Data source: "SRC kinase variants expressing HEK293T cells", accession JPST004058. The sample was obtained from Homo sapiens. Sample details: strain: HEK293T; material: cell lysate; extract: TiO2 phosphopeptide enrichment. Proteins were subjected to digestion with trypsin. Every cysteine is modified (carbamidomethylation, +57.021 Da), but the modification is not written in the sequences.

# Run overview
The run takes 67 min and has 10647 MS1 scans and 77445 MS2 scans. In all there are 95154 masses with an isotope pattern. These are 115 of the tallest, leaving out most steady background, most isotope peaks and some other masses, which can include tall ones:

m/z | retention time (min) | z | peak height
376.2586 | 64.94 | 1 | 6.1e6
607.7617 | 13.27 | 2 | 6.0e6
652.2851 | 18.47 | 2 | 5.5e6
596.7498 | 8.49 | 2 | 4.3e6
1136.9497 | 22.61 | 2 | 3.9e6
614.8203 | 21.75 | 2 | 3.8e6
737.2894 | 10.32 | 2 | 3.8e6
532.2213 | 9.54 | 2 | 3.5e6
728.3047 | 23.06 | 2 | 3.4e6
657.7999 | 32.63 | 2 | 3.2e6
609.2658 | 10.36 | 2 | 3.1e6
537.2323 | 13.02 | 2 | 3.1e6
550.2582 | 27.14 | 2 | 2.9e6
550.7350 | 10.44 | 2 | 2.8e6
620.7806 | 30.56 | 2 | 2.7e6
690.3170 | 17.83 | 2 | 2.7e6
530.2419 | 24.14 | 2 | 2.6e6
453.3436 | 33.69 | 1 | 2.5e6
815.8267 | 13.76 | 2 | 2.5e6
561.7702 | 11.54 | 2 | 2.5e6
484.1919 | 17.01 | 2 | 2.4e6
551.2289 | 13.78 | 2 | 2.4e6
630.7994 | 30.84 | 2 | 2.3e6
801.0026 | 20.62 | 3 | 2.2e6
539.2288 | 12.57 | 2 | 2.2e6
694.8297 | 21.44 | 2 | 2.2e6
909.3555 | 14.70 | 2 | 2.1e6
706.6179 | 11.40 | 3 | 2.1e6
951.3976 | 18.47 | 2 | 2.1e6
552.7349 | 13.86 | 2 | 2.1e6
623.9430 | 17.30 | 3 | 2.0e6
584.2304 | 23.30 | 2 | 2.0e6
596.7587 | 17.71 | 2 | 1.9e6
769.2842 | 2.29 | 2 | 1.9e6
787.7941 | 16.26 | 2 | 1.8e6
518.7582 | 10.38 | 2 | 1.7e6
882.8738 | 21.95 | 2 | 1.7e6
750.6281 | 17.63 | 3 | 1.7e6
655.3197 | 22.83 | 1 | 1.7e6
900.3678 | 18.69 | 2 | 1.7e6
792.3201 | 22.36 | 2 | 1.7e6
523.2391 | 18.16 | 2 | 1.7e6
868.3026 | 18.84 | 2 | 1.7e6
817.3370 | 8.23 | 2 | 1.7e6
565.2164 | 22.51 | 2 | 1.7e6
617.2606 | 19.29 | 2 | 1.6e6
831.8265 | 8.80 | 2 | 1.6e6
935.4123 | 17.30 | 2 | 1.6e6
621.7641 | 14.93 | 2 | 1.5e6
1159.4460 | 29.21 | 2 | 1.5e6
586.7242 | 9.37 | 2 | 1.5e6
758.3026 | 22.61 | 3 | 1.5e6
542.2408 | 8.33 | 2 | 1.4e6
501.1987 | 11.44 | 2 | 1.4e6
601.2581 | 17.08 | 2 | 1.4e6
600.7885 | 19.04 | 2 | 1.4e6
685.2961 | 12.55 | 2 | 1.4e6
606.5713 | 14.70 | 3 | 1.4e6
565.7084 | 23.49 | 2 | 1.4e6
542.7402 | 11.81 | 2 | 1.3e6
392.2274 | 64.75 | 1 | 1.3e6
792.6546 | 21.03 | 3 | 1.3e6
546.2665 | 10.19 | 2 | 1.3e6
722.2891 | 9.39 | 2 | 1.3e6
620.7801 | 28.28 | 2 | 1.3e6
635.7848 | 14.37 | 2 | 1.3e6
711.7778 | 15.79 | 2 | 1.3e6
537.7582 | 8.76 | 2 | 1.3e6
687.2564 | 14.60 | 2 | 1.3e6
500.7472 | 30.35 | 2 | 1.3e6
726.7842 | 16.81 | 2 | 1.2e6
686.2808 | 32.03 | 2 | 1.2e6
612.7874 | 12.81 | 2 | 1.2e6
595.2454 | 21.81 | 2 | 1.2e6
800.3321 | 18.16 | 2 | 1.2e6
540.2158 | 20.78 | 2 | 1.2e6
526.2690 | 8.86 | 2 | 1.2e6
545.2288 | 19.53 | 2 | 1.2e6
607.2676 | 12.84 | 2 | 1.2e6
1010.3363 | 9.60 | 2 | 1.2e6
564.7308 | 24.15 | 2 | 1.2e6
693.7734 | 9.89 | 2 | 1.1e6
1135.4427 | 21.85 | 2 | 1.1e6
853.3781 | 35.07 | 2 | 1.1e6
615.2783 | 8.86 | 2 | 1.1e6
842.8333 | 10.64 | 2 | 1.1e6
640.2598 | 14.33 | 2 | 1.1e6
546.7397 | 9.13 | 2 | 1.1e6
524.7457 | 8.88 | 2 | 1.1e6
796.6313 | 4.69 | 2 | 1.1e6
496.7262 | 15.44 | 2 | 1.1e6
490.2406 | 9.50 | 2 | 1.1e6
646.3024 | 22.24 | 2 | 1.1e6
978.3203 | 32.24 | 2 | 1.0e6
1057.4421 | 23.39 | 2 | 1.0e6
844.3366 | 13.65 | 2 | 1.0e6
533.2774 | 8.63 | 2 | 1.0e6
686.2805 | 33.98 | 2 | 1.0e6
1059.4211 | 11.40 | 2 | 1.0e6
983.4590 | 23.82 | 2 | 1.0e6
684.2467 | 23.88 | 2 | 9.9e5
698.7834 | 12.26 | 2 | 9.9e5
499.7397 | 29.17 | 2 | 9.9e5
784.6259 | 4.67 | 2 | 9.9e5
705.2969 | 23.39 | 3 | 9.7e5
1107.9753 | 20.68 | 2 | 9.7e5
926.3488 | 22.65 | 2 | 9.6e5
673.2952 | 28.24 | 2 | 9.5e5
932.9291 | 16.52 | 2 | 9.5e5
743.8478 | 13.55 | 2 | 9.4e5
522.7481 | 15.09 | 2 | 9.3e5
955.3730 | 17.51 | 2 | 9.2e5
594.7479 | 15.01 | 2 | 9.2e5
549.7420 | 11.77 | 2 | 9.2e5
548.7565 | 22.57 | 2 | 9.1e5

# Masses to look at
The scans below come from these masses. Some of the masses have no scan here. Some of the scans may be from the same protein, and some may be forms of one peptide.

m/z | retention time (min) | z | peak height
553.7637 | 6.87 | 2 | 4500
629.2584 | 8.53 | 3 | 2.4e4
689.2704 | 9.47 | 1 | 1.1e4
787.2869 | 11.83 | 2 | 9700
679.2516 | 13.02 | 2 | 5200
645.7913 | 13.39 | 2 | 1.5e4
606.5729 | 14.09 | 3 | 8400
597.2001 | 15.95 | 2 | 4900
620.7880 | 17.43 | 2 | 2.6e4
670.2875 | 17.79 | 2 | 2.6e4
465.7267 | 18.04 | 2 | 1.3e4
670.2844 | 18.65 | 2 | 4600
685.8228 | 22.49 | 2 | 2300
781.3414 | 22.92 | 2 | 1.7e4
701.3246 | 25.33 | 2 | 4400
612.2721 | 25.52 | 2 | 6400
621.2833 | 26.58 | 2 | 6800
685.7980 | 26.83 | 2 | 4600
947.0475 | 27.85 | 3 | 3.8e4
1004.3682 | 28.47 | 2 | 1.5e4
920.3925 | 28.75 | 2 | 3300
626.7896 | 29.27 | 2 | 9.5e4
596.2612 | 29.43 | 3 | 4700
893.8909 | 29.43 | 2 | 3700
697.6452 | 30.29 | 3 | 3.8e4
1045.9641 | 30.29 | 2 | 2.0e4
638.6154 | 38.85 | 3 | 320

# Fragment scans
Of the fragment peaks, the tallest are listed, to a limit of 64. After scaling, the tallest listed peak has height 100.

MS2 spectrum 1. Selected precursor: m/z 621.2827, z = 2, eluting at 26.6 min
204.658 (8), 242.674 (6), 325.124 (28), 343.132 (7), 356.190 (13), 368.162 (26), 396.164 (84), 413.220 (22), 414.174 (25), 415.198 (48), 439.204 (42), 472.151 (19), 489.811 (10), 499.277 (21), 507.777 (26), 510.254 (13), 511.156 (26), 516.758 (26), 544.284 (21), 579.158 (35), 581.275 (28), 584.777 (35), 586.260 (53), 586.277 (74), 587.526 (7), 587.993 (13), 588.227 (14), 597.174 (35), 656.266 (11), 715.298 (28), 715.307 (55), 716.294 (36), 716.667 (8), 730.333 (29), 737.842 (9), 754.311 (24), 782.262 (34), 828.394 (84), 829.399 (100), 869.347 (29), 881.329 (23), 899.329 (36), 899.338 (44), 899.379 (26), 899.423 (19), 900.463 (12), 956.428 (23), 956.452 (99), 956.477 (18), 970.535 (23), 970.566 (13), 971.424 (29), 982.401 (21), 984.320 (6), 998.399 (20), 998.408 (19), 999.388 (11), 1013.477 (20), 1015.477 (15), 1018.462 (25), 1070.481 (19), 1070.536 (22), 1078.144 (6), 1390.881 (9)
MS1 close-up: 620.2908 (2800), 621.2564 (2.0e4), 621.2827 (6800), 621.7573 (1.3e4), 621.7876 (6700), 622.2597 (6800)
Peak labels:
mz,ion
586.260,y4
715.307,y5 +E
828.394,y6 +L
899.423,y7 +A
956.452,y8 +G
1013.477,y9 +G
1070.481,y10 +G
343.132,b6
414.174,b7 +A
899.329,b10 +LEY[Phospho]
998.399,b11 +V
325.124,b6-H2O
396.164,b7-H2O
881.329,b10-H2O
472.151,internal EY[Phospho]V
Matches:
#1 GGGGGGALEY[Phospho]VPK (confidence 0.99)
From: RNA exonuclease 1 homolog (REXO1, Q8N1G1)

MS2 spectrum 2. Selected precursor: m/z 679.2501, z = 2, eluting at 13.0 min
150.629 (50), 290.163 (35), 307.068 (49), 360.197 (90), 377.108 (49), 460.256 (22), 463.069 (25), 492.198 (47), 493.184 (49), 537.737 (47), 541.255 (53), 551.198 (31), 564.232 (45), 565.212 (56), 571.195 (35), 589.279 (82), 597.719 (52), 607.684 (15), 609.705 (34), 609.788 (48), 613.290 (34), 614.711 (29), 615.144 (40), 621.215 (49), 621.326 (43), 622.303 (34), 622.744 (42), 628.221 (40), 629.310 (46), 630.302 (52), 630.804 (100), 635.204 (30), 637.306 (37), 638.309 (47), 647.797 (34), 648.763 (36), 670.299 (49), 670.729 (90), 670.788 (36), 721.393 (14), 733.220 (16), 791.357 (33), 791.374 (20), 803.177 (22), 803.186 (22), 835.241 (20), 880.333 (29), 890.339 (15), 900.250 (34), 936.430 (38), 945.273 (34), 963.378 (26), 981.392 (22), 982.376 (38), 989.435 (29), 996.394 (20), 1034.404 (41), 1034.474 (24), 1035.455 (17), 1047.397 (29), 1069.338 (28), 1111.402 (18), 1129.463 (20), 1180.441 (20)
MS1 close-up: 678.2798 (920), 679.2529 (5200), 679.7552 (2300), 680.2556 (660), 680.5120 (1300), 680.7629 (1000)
Peak labels:
mz,ion
360.197,y3 +ANR
637.306,y5 +NY
880.333,y6 +Y[Phospho]
981.392,y7 +T
377.108,b3 +NDM[Oxidation]
835.241,b6 +TY[Phospho]N
1069.338,b8 +YA
963.378,y7-H2O
1111.402,y8-NH3
670.729,prec-NH3(2+)
Matches:
#1 NDM[Oxidation]TY[Phospho]NYANR (confidence 0.98)
From: AT-rich interactive domain-containing protein 1A (ARID1A, O14497)

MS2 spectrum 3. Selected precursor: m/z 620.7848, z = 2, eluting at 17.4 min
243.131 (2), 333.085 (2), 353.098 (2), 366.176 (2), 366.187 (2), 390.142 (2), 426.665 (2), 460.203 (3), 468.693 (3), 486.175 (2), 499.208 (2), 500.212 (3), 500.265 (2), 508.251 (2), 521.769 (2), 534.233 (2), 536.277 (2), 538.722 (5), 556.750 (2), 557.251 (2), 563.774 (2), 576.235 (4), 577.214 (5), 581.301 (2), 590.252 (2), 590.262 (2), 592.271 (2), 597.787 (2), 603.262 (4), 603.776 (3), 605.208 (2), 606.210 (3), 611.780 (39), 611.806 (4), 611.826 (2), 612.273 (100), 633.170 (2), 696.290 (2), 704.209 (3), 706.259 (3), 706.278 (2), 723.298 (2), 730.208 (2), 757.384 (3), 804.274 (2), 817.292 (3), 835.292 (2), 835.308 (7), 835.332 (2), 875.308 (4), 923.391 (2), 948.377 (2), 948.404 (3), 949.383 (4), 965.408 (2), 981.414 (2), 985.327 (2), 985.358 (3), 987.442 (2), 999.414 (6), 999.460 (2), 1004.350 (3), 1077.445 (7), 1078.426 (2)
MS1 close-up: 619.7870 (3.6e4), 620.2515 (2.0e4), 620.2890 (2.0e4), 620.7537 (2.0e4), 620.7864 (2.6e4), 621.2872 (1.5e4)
Peak labels:
mz,ion
999.414,y7
500.212,y7(2+)
556.750,y8(2+) +I
723.298,b5
426.665,b6(2+) +E
965.408,b7 +L
500.265,y4-H2O
981.414,y7-H2O
605.208,b4-NH3
706.259,b5-NH3
835.308,b6-NH3
948.377,b7-NH3
1077.445,b8-NH3
538.722,b8-H2O(2+)
611.780,prec-H2O(2+)
612.273,prec-NH3(2+)
243.131,internal EL
557.251,y8(2+)+i
Matches:
#1 QIY[Phospho]HTELEK (confidence 0.98)
From: Pre-B-cell leukemia transcription factor 1 (PBX1, P40424) (or a close relative)

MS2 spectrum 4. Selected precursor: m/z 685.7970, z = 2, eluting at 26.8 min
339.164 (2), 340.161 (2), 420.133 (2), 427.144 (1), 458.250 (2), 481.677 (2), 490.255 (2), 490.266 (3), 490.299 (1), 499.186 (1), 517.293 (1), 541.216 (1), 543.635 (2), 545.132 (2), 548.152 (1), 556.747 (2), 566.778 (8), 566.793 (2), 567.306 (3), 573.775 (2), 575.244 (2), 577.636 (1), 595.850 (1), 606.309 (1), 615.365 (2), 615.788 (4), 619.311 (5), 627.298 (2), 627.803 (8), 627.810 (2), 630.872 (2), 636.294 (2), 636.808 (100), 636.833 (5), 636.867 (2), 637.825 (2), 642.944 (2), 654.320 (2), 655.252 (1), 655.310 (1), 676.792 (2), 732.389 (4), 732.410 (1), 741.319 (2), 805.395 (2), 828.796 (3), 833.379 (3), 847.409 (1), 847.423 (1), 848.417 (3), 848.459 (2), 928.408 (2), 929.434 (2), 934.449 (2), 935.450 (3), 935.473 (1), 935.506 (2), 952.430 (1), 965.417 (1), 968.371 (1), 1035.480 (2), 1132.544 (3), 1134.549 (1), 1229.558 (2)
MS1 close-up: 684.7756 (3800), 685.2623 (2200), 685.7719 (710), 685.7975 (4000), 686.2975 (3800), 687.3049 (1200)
Peak labels:
mz,ion
490.266,y4
619.311,y5 +E
732.389,y6 +I
847.409,y7 +D
934.449,y8 +S
1035.480,y9 +T
1132.544,y10 +P
566.778,y10(2+)
968.371,b9
339.164,b4-H3PO4
541.216,b6-H3PO4
654.320,b7-H3PO4
636.808,prec-H3PO4(2+)
676.792,prec-H2O(2+)
Matches:
#1 AS[Phospho]PTSDIESVER (confidence 0.99)
From: DDB1- and CUL4-associated factor 5 (DCAF5, Q96JK2)

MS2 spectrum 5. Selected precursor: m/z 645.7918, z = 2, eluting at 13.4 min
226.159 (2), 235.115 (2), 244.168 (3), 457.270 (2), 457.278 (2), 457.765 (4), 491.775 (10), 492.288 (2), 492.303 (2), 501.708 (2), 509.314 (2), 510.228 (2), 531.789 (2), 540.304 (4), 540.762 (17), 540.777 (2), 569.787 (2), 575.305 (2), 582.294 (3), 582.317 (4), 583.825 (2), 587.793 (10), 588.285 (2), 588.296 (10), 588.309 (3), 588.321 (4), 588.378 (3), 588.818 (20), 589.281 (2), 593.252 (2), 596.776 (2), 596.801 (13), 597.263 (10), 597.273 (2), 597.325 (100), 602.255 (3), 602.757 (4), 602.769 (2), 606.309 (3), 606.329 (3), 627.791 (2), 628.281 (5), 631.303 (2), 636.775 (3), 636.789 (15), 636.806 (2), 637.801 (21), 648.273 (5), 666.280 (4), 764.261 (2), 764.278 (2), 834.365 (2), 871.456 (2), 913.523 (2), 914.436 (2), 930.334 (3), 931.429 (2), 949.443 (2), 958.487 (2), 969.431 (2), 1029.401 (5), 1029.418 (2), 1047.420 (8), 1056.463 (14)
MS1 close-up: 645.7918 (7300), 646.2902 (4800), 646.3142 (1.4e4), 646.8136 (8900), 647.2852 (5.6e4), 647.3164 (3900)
Peak labels:
mz,ion
244.168,y2 +PK
969.431,y9
1056.463,y10 +S
235.115,b2 +PH
510.228,b5 +SST
597.263,b6 +S
764.261,b7 +S[Phospho]
1047.420,b10 +PSV
509.314,y5-H2O
871.456,y9-H3PO4
958.487,y10-H3PO4
666.280,b7-H3PO4
930.334,b9-H2O
949.443,b10-H3PO4
1029.401,b10-H2O
596.801,prec-H3PO4(2+)
636.789,prec-H2O(2+)
Matches:
#1 PHSSTSS[Phospho]PSVPK (confidence 0.85)
#2 PHSSTS[Phospho]SPSVPK (confidence 0.10)
Same sequence; the site is what is uncertain.
From: Protein SPT2 homolog (SPTY2D1, Q68D10)

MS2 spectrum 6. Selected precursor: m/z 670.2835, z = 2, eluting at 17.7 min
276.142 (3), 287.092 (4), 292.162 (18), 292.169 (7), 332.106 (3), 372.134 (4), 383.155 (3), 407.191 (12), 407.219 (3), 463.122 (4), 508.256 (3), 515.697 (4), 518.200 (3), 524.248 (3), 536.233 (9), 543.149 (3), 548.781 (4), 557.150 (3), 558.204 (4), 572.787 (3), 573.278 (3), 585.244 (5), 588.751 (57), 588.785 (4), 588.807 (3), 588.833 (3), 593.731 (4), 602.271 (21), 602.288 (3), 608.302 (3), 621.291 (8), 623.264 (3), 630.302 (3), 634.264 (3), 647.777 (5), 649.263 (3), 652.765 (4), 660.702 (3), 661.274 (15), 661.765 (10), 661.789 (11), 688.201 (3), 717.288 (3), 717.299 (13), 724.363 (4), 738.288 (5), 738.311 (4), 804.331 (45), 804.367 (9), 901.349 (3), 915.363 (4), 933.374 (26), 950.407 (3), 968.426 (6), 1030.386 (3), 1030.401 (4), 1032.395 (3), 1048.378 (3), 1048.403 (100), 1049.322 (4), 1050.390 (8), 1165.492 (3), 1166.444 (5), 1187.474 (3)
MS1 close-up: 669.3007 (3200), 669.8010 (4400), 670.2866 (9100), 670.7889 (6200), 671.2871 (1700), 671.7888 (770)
Peak labels:
mz,ion
602.271,y4
717.299,y5 +D
804.331,y6 +S
933.374,y7 +E
1048.403,y8 +D
588.751,y9(2+) +K
292.169,b2 +YK
407.191,b3 +D
536.233,b4 +E
623.264,b5 +S
738.288,b6 +D
585.244,y4-NH3
915.363,y7-H2O
1030.386,y8-H2O
515.697,y8-H2O(2+)
621.291,prec-H3PO4(2+)
661.274,prec-H2O(2+)
661.765,prec-NH3(2+)
Matches:
#1 YKDESDY[Phospho]ALR (confidence 0.99)
From: Protein SPT2 homolog (SPTY2D1, Q68D10)

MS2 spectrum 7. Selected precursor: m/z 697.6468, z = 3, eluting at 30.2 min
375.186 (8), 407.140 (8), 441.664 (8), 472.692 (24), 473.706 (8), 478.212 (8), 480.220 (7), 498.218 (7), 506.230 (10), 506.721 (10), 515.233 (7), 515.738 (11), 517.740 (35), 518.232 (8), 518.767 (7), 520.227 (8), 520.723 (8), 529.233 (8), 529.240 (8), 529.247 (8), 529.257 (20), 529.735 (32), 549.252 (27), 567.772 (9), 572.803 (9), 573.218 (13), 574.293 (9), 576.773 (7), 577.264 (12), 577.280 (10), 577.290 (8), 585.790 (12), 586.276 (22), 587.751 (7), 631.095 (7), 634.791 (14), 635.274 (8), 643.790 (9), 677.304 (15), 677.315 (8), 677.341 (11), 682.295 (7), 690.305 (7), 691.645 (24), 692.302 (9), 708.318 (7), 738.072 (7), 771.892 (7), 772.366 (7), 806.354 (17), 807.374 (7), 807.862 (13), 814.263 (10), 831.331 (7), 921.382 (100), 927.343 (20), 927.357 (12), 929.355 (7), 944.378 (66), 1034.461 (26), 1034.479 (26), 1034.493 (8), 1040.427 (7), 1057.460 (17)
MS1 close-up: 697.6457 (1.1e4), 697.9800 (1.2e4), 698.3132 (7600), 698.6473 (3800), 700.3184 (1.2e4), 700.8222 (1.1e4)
Peak labels:
mz,ion
478.212,y4
549.252,y5 +A
677.315,y6 +Q
806.354,y7 +E
921.382,y8 +D
1034.461,y9 +L
517.740,y9(2+)
944.378,b7
472.692,b7(2+)
1057.460,b8 +I
529.233,b8(2+)
814.263,b6-NH3
407.140,b6-H2O(2+)
927.343,b7-NH3
1040.427,b8-NH3
520.227,b8-H2O(2+)
520.723,b8-NH3(2+)
576.773,b9-H2O(2+)
577.264,b9-NH3(2+)
691.645,prec-H2O(3+)
Matches:
#1 QDTKY[Phospho]DLILDEQAEDSK (confidence 0.90)
From: Peptidyl-prolyl cis-trans isomerase-like 4 (PPIL4, Q8WUA2)

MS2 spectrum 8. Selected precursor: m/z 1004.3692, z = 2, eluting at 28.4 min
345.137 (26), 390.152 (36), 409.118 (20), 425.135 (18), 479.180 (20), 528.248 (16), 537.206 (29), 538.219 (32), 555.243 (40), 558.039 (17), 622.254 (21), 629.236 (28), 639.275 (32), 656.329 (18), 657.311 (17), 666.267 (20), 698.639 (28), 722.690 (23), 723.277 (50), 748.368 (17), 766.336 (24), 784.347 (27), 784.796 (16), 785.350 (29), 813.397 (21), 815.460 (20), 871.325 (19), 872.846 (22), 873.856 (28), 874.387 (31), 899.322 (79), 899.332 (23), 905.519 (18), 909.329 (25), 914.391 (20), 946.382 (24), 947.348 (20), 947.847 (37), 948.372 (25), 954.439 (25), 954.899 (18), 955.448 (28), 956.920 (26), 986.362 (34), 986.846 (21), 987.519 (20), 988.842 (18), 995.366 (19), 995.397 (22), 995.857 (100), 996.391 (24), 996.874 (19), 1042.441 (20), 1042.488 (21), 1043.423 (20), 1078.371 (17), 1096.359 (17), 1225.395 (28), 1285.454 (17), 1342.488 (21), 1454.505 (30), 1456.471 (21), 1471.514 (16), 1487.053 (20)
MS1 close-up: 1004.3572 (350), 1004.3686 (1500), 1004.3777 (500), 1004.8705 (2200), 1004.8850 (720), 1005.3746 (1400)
Peak labels:
mz,ion
537.206,y3 +FY[Phospho]K
666.267,y4 +E
723.277,y5 +G
947.348,y14(2+)
555.243,b5
784.347,b7 +TQ
1042.441,b9 +EE
1285.454,b10 +Y[Phospho]
1342.488,b11 +G
1471.514,b12 +E
425.135,b4-NH3
538.219,b5-NH3
766.336,b7-H2O
1454.505,b12-NH3
995.366,prec-H2O(2+)
995.857,prec-NH3(2+)
947.847,y14(2+)+i
Matches:
#1 NPDDITQEEY[Phospho]GEFY[Phospho]K (confidence 0.90)
#2 NPDDIT[Phospho]QEEYGEFY[Phospho]K (confidence 0.10)
Same sequence; the site is what is uncertain.
From: Heat shock protein HSP 90-beta (HSP90AB1, P08238)

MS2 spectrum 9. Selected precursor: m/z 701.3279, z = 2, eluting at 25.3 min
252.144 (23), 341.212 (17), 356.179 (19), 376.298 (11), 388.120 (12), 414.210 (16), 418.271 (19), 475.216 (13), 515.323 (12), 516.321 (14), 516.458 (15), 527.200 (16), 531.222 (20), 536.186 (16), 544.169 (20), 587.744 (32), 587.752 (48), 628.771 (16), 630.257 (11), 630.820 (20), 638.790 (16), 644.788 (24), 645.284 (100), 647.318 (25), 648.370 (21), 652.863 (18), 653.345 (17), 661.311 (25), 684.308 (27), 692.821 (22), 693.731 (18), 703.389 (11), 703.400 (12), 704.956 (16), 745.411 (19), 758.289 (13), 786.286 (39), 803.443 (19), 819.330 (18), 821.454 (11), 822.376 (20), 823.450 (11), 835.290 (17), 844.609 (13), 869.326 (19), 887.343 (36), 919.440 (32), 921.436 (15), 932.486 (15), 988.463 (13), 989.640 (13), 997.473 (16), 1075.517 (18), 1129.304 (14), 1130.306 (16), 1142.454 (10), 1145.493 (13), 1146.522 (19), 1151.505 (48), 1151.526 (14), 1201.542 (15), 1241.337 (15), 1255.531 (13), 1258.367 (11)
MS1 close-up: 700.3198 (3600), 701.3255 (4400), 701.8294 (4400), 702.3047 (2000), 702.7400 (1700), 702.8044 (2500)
Peak labels:
mz,ion
418.271,y4
515.323,y5 +P
745.411,y7 +ET
1151.505,y9 +YY[Phospho]
644.788,y10(2+) +H
414.210,b3 +LHY
786.286,b5 +Y[Phospho]E
887.343,b6 +T
1142.454,b9 +PTG
1255.531,b10 +I
869.326,b6-H2O
758.289,a5
692.821,prec-NH3(2+)
Matches:
#1 LHYY[Phospho]ETPTGIK (confidence 0.95)
From: Trafficking protein particle complex subunit 1 (TRAPPC1, Q9Y5R8)

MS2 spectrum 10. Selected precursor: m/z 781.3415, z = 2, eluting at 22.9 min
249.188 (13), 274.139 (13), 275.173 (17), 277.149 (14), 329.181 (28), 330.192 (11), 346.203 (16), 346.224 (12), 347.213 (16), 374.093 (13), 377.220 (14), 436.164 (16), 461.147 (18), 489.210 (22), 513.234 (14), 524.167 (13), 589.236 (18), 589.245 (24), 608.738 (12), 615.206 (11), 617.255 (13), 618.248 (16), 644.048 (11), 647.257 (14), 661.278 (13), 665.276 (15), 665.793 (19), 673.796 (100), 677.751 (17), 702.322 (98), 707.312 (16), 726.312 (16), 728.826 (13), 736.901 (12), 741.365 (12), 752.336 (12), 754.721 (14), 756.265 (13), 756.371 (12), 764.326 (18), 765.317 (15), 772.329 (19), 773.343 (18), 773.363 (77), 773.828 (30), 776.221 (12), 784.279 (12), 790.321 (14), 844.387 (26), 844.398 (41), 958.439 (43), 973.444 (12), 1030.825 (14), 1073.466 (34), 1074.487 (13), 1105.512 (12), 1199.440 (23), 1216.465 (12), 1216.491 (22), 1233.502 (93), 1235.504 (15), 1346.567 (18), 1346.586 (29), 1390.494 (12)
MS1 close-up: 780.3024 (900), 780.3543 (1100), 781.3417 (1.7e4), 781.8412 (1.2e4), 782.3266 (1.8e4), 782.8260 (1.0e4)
Peak labels:
mz,ion
275.173,y2 +QK
346.203,y3 +A
589.236,y4 +Y[Phospho]
702.322,y5 +L
773.363,y6 +A
844.398,y7 +A
958.439,y8 +N
1073.466,y9 +D
1233.502,y10 +C
617.255,y10(2+)
1346.586,y11 +I
673.796,y11(2+)
329.181,b3 +SQI
489.210,b4 +C
973.444,b9
1216.465,b10 +Y[Phospho]
608.738,y10-NH3(2+)
665.276,y11-NH3(2+)
728.826,y12-H2O(2+)
1199.440,b10-NH3
772.329,prec-H2O(2+)
461.147,internal CDNA
Matches:
#1 SQICDNAALY[Phospho]AQK (confidence 0.99)
From: Exportin-2 (CSE1L, P55060)

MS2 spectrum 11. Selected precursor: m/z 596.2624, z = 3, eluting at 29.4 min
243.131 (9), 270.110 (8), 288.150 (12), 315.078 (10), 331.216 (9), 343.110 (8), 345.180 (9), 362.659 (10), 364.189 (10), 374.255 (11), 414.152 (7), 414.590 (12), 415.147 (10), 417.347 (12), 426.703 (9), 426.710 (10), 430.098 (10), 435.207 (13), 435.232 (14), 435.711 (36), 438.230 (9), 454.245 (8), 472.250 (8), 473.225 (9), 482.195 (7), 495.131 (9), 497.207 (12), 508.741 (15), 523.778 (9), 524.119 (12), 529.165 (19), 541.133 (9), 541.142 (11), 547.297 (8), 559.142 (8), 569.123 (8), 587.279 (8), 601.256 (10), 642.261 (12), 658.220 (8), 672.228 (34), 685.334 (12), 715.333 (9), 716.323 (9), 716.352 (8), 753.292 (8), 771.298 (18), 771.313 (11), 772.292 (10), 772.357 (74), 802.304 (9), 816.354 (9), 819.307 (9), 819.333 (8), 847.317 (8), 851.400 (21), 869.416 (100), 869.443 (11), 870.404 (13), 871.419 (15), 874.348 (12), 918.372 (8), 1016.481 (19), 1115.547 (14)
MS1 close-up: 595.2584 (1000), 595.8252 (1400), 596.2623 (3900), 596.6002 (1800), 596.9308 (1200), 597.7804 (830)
Peak labels:
mz,ion
472.250,y4
715.333,y7 +DGA
772.357,y8 +G
869.416,y9 +P
435.207,y9(2+)
1016.481,y10 +F
508.741,y10(2+)
1115.547,y11 +V
243.131,b2 +LE
672.228,b5 +DAY[Phospho]
771.298,b6 +V
918.372,b7 +F
454.245,y4-H2O
851.400,y9-H2O
426.703,y9-NH3(2+)
753.292,b6-H2O
270.110,internal PGD
430.098,internal DAY[Phospho]
529.165,internal DAY[Phospho]V
559.142,internal EDAY[Phospho]
Matches:
#1 LEDAY[Phospho]VFPGDGASHTK (confidence 0.90)
From: DNA-directed RNA polymerase III subunit RPC8 (POLR3H, Q9Y535)

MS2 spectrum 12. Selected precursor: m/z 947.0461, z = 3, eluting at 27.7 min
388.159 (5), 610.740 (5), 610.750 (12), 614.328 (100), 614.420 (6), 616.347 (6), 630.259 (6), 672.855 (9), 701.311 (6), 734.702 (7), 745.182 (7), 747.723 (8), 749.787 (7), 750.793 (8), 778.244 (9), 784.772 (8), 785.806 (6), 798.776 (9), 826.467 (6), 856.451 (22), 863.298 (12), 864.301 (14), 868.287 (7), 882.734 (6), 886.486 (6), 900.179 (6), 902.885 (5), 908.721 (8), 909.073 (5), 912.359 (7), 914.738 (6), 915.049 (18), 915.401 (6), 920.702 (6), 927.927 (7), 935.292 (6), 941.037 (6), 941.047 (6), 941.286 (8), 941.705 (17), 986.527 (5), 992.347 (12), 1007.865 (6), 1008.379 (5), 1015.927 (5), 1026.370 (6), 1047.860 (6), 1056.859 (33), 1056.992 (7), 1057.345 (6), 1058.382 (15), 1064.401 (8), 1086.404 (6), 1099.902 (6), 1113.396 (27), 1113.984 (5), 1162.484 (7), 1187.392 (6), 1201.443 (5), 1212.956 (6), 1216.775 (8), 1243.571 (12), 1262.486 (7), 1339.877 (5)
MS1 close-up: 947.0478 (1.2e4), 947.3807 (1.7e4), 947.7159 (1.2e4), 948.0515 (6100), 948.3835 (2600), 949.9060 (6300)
Peak labels:
mz,ion
614.328,y5
856.451,y7 +EL
1243.571,y10 +EEE
1086.404,b9
1201.443,b10 +D
798.776,b13(2+) +T[Phospho]DV
863.298,b14(2+) +E
992.347,b16(2+) +EE
1056.859,b17(2+) +E
1113.396,b18(2+) +L
912.359,y15-NH3(2+)
749.787,b13-H3PO4(2+)
1007.865,b17-H3PO4(2+)
1047.860,b17-H2O(2+)
1064.401,b18-H3PO4(2+)
1162.484,b20-H3PO4(2+)
941.037,prec-H2O(3+)
Matches:
#1 S[Phospho]QTTTERDSDT[Phospho]DVEEEELPVENR (confidence 0.30)
#2 SQTTT[Phospho]ERDSDT[Phospho]DVEEEELPVENR (confidence 0.15)
#3 SQTTTERDS[Phospho]DT[Phospho]DVEEEELPVENR (confidence 0.10)
#4 S[Phospho]QTTTERDS[Phospho]DTDVEEEELPVENR (confidence 0.10)
Same sequence; the site is what is uncertain.
From: Mediator of DNA damage checkpoint protein 1 (MDC1, Q14676), if the peptide is right

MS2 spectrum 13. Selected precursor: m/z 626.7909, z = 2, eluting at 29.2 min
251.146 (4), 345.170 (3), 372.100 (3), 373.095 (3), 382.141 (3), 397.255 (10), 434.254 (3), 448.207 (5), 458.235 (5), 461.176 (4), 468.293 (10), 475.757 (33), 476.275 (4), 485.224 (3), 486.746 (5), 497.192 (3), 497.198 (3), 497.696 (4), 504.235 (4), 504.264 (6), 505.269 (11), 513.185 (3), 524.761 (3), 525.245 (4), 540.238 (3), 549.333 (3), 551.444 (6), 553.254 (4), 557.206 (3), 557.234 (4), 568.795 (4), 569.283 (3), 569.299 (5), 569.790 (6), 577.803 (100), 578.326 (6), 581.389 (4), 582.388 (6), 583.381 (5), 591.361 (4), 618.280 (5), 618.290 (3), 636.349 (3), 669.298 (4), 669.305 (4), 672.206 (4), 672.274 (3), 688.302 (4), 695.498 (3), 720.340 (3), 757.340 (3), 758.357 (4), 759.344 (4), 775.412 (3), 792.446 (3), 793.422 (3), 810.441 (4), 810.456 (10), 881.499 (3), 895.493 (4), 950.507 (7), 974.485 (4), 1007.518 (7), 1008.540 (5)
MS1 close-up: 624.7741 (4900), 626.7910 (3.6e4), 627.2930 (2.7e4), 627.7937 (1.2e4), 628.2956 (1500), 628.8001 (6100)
Peak labels:
mz,ion
397.255,y3 +HLK
468.293,y4 +A
810.441,y7 +DNI
881.499,y8 +A
553.254,y10(2+) +GS[Phospho]
372.100,b3 +FGS[Phospho]
672.206,b6 +ADN
497.192,b9(2+) +IAH
792.446,y7-H2O
793.422,y7-NH3
950.507,y9-H3PO4
475.757,y9-H3PO4(2+)
1007.518,y10-H3PO4
504.264,y10-H3PO4(2+)
758.357,b8-H3PO4
448.207,b9-H3PO4(2+)
577.803,prec-H3PO4(2+)
618.280,prec-NH3(2+)
Matches:
#1 FGS[Phospho]ADNIAHLK (confidence 0.99)
From: Transmembrane and coiled-coil domains protein 2 (TMCC2, O75069) (or a close relative)

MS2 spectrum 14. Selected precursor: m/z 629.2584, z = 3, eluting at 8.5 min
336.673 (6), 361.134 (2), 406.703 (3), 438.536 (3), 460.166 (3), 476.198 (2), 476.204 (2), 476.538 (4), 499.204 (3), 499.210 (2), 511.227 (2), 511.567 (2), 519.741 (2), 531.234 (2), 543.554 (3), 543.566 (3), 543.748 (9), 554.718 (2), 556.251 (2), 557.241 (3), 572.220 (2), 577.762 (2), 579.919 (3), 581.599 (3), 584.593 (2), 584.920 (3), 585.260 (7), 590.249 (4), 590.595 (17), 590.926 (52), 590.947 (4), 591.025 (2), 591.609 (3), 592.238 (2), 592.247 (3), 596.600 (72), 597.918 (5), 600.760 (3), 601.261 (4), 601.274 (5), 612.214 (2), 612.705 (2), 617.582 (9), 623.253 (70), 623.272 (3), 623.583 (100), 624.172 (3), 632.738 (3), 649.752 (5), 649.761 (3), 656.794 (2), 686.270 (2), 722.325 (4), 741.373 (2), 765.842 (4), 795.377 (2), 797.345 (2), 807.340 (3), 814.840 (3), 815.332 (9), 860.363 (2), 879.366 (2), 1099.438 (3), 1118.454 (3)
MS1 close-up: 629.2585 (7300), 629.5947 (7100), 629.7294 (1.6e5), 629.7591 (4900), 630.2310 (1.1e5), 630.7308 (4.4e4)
Peak labels: none
Matches: no confident match

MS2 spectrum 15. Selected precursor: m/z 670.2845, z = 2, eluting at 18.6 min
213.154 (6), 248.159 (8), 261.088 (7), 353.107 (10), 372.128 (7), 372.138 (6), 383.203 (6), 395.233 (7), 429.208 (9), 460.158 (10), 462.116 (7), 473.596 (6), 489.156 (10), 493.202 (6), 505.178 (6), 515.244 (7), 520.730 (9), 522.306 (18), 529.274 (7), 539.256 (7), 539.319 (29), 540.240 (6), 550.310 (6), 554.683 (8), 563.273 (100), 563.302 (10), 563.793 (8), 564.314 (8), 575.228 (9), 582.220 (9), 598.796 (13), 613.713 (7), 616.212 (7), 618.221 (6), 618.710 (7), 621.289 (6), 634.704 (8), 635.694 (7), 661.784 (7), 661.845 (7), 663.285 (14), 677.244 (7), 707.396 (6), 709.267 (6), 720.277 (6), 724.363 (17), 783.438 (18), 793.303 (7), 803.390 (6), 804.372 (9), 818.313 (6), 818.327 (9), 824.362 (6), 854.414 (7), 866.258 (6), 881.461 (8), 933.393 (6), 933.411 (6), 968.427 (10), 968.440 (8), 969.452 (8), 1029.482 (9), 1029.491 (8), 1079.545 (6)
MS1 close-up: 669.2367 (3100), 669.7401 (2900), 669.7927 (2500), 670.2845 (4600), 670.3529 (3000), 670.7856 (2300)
Peak labels:
mz,ion
522.306,y4
724.363,y6 +SD
968.427,y8 +DE
372.128,b2 +Y[Phospho]K
616.212,b4 +DE
621.289,prec-H3PO4(2+)
Matches:
#1 Y[Phospho]KDESDYALR (confidence 0.90)
From: Protein SPT2 homolog (SPTY2D1, Q68D10)

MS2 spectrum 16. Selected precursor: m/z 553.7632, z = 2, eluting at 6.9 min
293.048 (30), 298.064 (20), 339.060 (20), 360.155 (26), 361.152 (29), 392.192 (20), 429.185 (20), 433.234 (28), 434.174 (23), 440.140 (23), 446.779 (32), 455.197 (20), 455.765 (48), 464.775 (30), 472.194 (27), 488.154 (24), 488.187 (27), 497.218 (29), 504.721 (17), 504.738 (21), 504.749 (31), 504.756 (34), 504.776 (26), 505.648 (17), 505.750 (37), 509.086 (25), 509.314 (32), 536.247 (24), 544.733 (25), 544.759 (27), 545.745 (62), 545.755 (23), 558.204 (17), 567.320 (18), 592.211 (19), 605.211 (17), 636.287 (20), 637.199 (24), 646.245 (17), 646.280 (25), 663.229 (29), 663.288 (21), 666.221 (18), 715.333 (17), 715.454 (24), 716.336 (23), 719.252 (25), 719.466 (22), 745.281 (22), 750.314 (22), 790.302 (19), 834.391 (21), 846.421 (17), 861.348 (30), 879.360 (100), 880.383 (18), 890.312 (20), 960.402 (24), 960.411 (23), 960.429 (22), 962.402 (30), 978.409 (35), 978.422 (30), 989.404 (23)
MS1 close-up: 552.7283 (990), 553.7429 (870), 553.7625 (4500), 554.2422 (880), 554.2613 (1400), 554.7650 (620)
Peak labels:
mz,ion
392.192,y3 +MNK
750.314,y6 +NED
879.360,y7 +E
978.422,y8 +V
715.333,b6
960.411,b8 +MN
861.348,y7-H2O
472.194,b8-NH3(2+)
544.759,prec-H2O(2+)
Matches:
#1 KVENEDMNK (confidence 0.99)
From: Septin-2 (SEPTIN2, Q15019)

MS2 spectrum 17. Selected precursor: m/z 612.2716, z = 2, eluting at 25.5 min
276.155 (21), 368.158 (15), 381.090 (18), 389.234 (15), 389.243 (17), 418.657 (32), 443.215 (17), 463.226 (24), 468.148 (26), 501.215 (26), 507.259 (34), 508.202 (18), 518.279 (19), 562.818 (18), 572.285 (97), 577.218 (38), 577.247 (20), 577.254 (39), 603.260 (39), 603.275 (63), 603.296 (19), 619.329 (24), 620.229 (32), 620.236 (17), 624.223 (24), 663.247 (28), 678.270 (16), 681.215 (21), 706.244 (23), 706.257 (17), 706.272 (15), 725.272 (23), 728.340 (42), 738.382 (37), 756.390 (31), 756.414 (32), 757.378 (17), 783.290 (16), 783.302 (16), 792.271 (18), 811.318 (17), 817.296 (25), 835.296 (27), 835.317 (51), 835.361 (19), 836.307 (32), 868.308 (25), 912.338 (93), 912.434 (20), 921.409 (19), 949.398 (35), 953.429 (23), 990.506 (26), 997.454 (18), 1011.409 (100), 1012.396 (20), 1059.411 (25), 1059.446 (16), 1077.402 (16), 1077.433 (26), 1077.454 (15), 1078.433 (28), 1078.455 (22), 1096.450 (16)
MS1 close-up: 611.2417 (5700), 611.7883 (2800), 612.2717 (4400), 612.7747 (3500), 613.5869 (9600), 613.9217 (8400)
Peak labels:
mz,ion
276.155,y2 +EK
389.243,y3 +L
518.279,y4 +E
619.329,y5 +T
756.390,y6 +H
468.148,b3 +[Gln->pyro-Glu]-QIY[Phospho]
706.257,b5 +HT
835.296,b6 +E
1077.433,b8 +LE
738.382,y6-H2O
817.296,b6-H2O
1059.411,b8-H2O
603.260,prec-H2O(2+)
1078.433,b8+i
Matches:
#1 [Gln->pyro-Glu]-QIY[Phospho]HTELEK (confidence 0.99)
From: Pre-B-cell leukemia transcription factor 1 (PBX1, P40424) (or a close relative)

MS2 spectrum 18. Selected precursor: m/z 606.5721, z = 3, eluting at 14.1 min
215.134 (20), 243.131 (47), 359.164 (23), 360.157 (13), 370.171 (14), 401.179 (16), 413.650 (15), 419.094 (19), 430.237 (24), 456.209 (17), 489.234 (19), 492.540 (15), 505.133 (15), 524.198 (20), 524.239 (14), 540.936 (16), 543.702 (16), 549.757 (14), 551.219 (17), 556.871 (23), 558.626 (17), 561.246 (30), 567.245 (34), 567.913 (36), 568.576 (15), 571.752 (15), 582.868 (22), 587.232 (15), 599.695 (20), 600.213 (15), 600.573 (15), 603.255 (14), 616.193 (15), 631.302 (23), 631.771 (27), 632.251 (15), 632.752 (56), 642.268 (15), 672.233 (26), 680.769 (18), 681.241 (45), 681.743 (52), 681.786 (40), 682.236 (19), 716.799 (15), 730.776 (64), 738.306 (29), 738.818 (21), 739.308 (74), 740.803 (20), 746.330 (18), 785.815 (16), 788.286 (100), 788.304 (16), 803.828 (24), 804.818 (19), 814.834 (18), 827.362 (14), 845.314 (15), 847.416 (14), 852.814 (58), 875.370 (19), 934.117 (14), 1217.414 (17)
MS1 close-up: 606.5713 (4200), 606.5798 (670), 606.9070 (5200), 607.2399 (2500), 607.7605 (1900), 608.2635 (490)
Peak labels:
mz,ion
1217.414,y10
681.241,y12(2+) +GS
730.776,y13(2+) +V
788.286,y14(2+) +D
852.814,y15(2+) +E
243.131,b2 +IE
430.237,y4-NH3
631.302,y6-H3PO4
746.330,y7-H3PO4
413.650,y7-H2O(2+)
875.370,y8-H3PO4
600.213,y10-H2O(2+)
632.251,y12-H3PO4(2+)
672.233,y12-H2O(2+)
681.786,y13-H3PO4(2+)
739.308,y14-H3PO4(2+)
803.828,y15-H3PO4(2+)
600.573,prec-H2O(3+)
681.743,y12(2+)+i
Matches:
#1 IEDVGSDEEDDS[Phospho]GKDK (confidence 0.99)
From: Heat shock protein HSP 90-beta (HSP90AB1, P08238) (or a close relative)

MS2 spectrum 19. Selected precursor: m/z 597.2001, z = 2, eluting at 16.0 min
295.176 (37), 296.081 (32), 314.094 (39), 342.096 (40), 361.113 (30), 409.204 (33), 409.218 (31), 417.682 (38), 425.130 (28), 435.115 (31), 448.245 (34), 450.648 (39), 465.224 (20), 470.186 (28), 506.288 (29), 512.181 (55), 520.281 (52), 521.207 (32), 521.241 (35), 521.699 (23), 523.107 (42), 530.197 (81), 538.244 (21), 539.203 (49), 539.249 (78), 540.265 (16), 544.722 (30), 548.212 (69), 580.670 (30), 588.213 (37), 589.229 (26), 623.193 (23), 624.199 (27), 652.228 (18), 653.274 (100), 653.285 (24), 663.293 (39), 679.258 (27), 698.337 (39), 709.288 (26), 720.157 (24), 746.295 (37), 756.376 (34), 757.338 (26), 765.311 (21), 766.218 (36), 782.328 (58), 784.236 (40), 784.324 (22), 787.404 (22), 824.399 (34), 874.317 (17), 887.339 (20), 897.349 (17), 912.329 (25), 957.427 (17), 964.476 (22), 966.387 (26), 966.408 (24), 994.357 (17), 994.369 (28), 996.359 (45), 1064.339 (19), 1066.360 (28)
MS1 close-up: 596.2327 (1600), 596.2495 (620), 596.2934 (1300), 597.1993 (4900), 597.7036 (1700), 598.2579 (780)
Peak labels:
mz,ion
409.204,y3 +DFK
538.244,y4 +E
653.274,y5 +D
782.328,y6 +E
897.349,y7 +D
1064.339,y8 +S[Phospho]
966.387,y8-H3PO4
314.094,b3-H3PO4
523.107,b4-H2O
548.212,prec-H3PO4(2+)
Matches:
#1 ES[Phospho]DEDEDFK (confidence 0.99)
From: Septin-2 (SEPTIN2, Q15019)

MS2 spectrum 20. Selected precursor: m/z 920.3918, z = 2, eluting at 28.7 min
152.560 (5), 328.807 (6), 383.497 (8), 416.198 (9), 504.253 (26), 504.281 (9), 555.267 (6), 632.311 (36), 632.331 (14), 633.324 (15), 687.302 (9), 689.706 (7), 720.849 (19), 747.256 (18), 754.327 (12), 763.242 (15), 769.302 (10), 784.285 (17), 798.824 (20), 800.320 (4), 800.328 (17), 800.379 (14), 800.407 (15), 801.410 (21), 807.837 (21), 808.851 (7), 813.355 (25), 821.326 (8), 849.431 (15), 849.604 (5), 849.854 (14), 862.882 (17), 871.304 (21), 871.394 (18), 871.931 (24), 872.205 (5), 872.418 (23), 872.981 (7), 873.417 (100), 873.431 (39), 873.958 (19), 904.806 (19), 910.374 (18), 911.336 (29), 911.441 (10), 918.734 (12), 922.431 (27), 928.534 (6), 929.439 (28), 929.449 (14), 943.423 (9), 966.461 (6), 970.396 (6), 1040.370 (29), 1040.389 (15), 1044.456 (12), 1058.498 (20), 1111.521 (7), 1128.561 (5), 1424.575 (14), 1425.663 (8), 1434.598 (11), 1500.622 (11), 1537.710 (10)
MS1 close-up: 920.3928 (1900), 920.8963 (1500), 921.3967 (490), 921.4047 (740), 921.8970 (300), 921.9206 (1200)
Peak labels:
mz,ion
504.253,y4
632.311,y6 +GA
800.407,y8 +PA
929.449,y9 +E
1128.561,y11 +AQ
1424.575,y13 +ES[Phospho]
416.198,b4
911.336,b8
1040.370,b9 +E
911.441,y9-H2O
1111.521,y11-NH3
800.379,y15-H3PO4(2+)
813.355,b8-H3PO4
871.394,prec-H3PO4(2+)
Matches:
#1 AACLES[Phospho]AQEPAGAWGNK (confidence 0.90)
From: Vigilin (HDLBP, Q00341)

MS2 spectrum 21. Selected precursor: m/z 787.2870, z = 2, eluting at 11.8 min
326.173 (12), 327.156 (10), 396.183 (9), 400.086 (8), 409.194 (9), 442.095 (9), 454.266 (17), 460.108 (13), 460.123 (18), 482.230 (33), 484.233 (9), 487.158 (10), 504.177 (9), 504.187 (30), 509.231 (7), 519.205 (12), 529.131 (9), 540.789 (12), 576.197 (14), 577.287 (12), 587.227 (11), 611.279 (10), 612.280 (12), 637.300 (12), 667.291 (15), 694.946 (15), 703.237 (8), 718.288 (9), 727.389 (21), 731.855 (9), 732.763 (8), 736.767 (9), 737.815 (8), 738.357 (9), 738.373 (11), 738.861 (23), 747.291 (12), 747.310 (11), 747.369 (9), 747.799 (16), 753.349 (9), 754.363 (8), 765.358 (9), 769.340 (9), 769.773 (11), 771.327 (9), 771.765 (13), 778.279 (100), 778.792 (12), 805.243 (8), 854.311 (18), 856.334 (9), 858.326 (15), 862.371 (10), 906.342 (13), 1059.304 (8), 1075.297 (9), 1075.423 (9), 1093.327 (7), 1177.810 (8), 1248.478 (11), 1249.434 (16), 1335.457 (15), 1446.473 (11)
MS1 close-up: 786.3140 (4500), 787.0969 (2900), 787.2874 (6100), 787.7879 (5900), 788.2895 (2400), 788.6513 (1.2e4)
Peak labels:
mz,ion
504.187,y3 +Y[Phospho]NK
1335.457,y10
736.767,y11(2+) +H
611.279,b6
854.311,b7 +Y[Phospho]
487.158,y3-NH3
703.237,y5-NH3
778.279,prec-H2O(2+)
Matches:
#1 THSGVEY[Phospho]SEY[Phospho]NK (confidence 0.98)
From: Zinc finger protein 1 homolog (ZFP1, Q6P2D0)

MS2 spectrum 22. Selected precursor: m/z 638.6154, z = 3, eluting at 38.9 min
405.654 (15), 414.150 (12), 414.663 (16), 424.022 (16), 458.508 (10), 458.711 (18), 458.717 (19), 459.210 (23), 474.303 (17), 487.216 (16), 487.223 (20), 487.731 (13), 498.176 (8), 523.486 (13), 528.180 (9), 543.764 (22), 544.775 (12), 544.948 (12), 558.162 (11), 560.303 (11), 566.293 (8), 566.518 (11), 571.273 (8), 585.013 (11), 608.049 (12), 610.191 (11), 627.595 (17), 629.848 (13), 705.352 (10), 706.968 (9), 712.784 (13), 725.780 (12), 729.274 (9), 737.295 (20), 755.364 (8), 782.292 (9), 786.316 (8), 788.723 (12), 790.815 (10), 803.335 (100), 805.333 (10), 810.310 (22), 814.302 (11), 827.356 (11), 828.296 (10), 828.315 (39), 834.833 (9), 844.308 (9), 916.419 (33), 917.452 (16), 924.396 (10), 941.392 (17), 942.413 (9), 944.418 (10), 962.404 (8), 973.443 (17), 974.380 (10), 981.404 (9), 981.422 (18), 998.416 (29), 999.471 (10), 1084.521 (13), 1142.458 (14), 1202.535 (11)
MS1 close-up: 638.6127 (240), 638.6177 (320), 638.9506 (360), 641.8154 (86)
Peak labels:
mz,ion
560.303,y5
803.335,y6 +Y[Phospho]
916.419,y7 +L
458.711,y7(2+)
973.443,y8 +G
487.223,y8(2+)
543.764,y9(2+) +L
828.315,b7
414.663,b7(2+)
941.392,b8 +L
998.416,b9 +G
834.833,b14(2+)
786.316,y6-NH3
810.310,b7-H2O
405.654,b7-H2O(2+)
725.780,b12-H2O(2+)
558.162,internal Y[Phospho]NEA
Matches:
#1 EDSHPFDLGLY[Phospho]NEAVK (confidence 0.90)
From: Replication protein A 14 kDa subunit (RPA3, P35244)

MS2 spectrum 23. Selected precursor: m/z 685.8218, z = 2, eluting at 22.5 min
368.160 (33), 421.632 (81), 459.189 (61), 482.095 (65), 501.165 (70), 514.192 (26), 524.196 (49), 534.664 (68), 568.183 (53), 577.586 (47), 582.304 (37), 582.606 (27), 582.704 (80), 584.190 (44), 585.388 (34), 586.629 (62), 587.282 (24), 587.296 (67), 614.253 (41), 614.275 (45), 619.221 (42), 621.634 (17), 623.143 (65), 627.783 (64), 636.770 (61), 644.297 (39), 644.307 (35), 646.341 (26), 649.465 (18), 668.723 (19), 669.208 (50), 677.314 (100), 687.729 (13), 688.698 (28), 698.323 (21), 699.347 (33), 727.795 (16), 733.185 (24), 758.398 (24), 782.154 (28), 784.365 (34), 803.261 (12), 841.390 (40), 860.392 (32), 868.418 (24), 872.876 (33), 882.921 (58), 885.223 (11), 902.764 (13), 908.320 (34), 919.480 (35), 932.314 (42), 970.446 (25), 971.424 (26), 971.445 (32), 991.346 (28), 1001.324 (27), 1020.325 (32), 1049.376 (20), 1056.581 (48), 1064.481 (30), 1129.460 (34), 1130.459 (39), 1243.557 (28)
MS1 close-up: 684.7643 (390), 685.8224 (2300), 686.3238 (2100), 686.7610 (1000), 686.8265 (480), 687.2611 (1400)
Peak labels:
mz,ion
587.282,y5
644.297,y6 +G
1129.460,y9 +Y[Phospho]EL
614.253,b4
784.365,b6 +LG
841.390,b7 +G
970.446,b8 +E
868.418,y8-H2O
677.314,prec-NH3(2+)
1130.459,y9+i
Matches:
#1 KLY[Phospho]ELGGEPER (confidence 0.75)
From: AT-rich interactive domain-containing protein 1A (ARID1A, O14497), if the peptide is right

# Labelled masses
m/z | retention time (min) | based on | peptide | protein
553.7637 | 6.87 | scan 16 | KVENEDMNK | SEPTIN2
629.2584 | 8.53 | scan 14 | unknown | -
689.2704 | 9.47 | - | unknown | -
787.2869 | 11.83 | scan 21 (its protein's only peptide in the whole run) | THSGVEY[Phospho]SEY[Phospho]NK | ZFP1 (rests on one peptide)
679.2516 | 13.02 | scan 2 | NDM[Oxidation]TY[Phospho]NYANR | ARID1A
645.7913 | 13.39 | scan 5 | PHSSTSS[Phospho]PSVPK (site uncertain) | SPTY2D1
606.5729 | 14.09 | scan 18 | IEDVGSDEEDDS[Phospho]GKDK | HSP90AB1 (or a close relative)
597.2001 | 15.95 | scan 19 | ES[Phospho]DEDEDFK | SEPTIN2
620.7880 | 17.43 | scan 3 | QIY[Phospho]HTELEK | PBX1 (or a close relative)
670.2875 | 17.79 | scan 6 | YKDESDY[Phospho]ALR | SPTY2D1
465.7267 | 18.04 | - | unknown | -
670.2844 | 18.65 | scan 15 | Y[Phospho]KDESDYALR | SPTY2D1
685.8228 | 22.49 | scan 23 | KLY[Phospho]ELGGEPER (uncertain) | ARID1A, if the peptide is right
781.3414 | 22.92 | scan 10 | SQICDNAALY[Phospho]AQK | CSE1L
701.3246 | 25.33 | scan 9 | LHYY[Phospho]ETPTGIK | TRAPPC1
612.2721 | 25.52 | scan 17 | [Gln->pyro-Glu]-QIY[Phospho]HTELEK | PBX1 (or a close relative)
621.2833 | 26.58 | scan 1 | GGGGGGALEY[Phospho]VPK | REXO1
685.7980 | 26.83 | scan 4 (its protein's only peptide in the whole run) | AS[Phospho]PTSDIESVER | DCAF5 (rests on one peptide)
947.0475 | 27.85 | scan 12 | S[Phospho]QTTTERDSDT[Phospho]DVEEEELPVENR (only a guess) | MDC1, if the peptide is right
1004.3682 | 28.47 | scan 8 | NPDDITQEEY[Phospho]GEFY[Phospho]K (site uncertain) | HSP90AB1
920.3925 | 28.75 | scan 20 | AACLES[Phospho]AQEPAGAWGNK | HDLBP
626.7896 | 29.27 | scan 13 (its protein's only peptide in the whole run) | FGS[Phospho]ADNIAHLK | TMCC2 (or a close relative) (rests on one peptide)
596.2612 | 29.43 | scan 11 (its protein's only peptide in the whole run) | LEDAY[Phospho]VFPGDGASHTK | POLR3H (rests on one peptide)
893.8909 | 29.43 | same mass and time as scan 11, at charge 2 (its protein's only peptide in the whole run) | LEDAY[Phospho]VFPGDGASHTK | POLR3H (rests on one peptide)
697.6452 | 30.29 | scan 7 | QDTKY[Phospho]DLILDEQAEDSK | PPIL4
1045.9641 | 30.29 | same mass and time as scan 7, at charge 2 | QDTKY[Phospho]DLILDEQAEDSK | PPIL4
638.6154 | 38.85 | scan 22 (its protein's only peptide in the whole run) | EDSHPFDLGLY[Phospho]NEAVK | RPA3 (rests on one peptide)

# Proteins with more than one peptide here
- Scans 5, 6 and 15: 2 peptides of Protein SPT2 homolog (SPTY2D1, Q68D10). These scans cover residues 315-326 and 630-639 of its 685 residues.
- Scans 8 and 18: 2 peptides of Heat shock protein HSP 90-beta (HSP90AB1, P08238). These scans cover residues 250-265 and 292-306 of its 724 residues. 1 of the peptides could also come from a close relative.
- Scans 16 and 19: 2 peptides of Septin-2 (SEPTIN2, Q15019). These scans cover residues 217-225 and 310-318 of its 361 residues.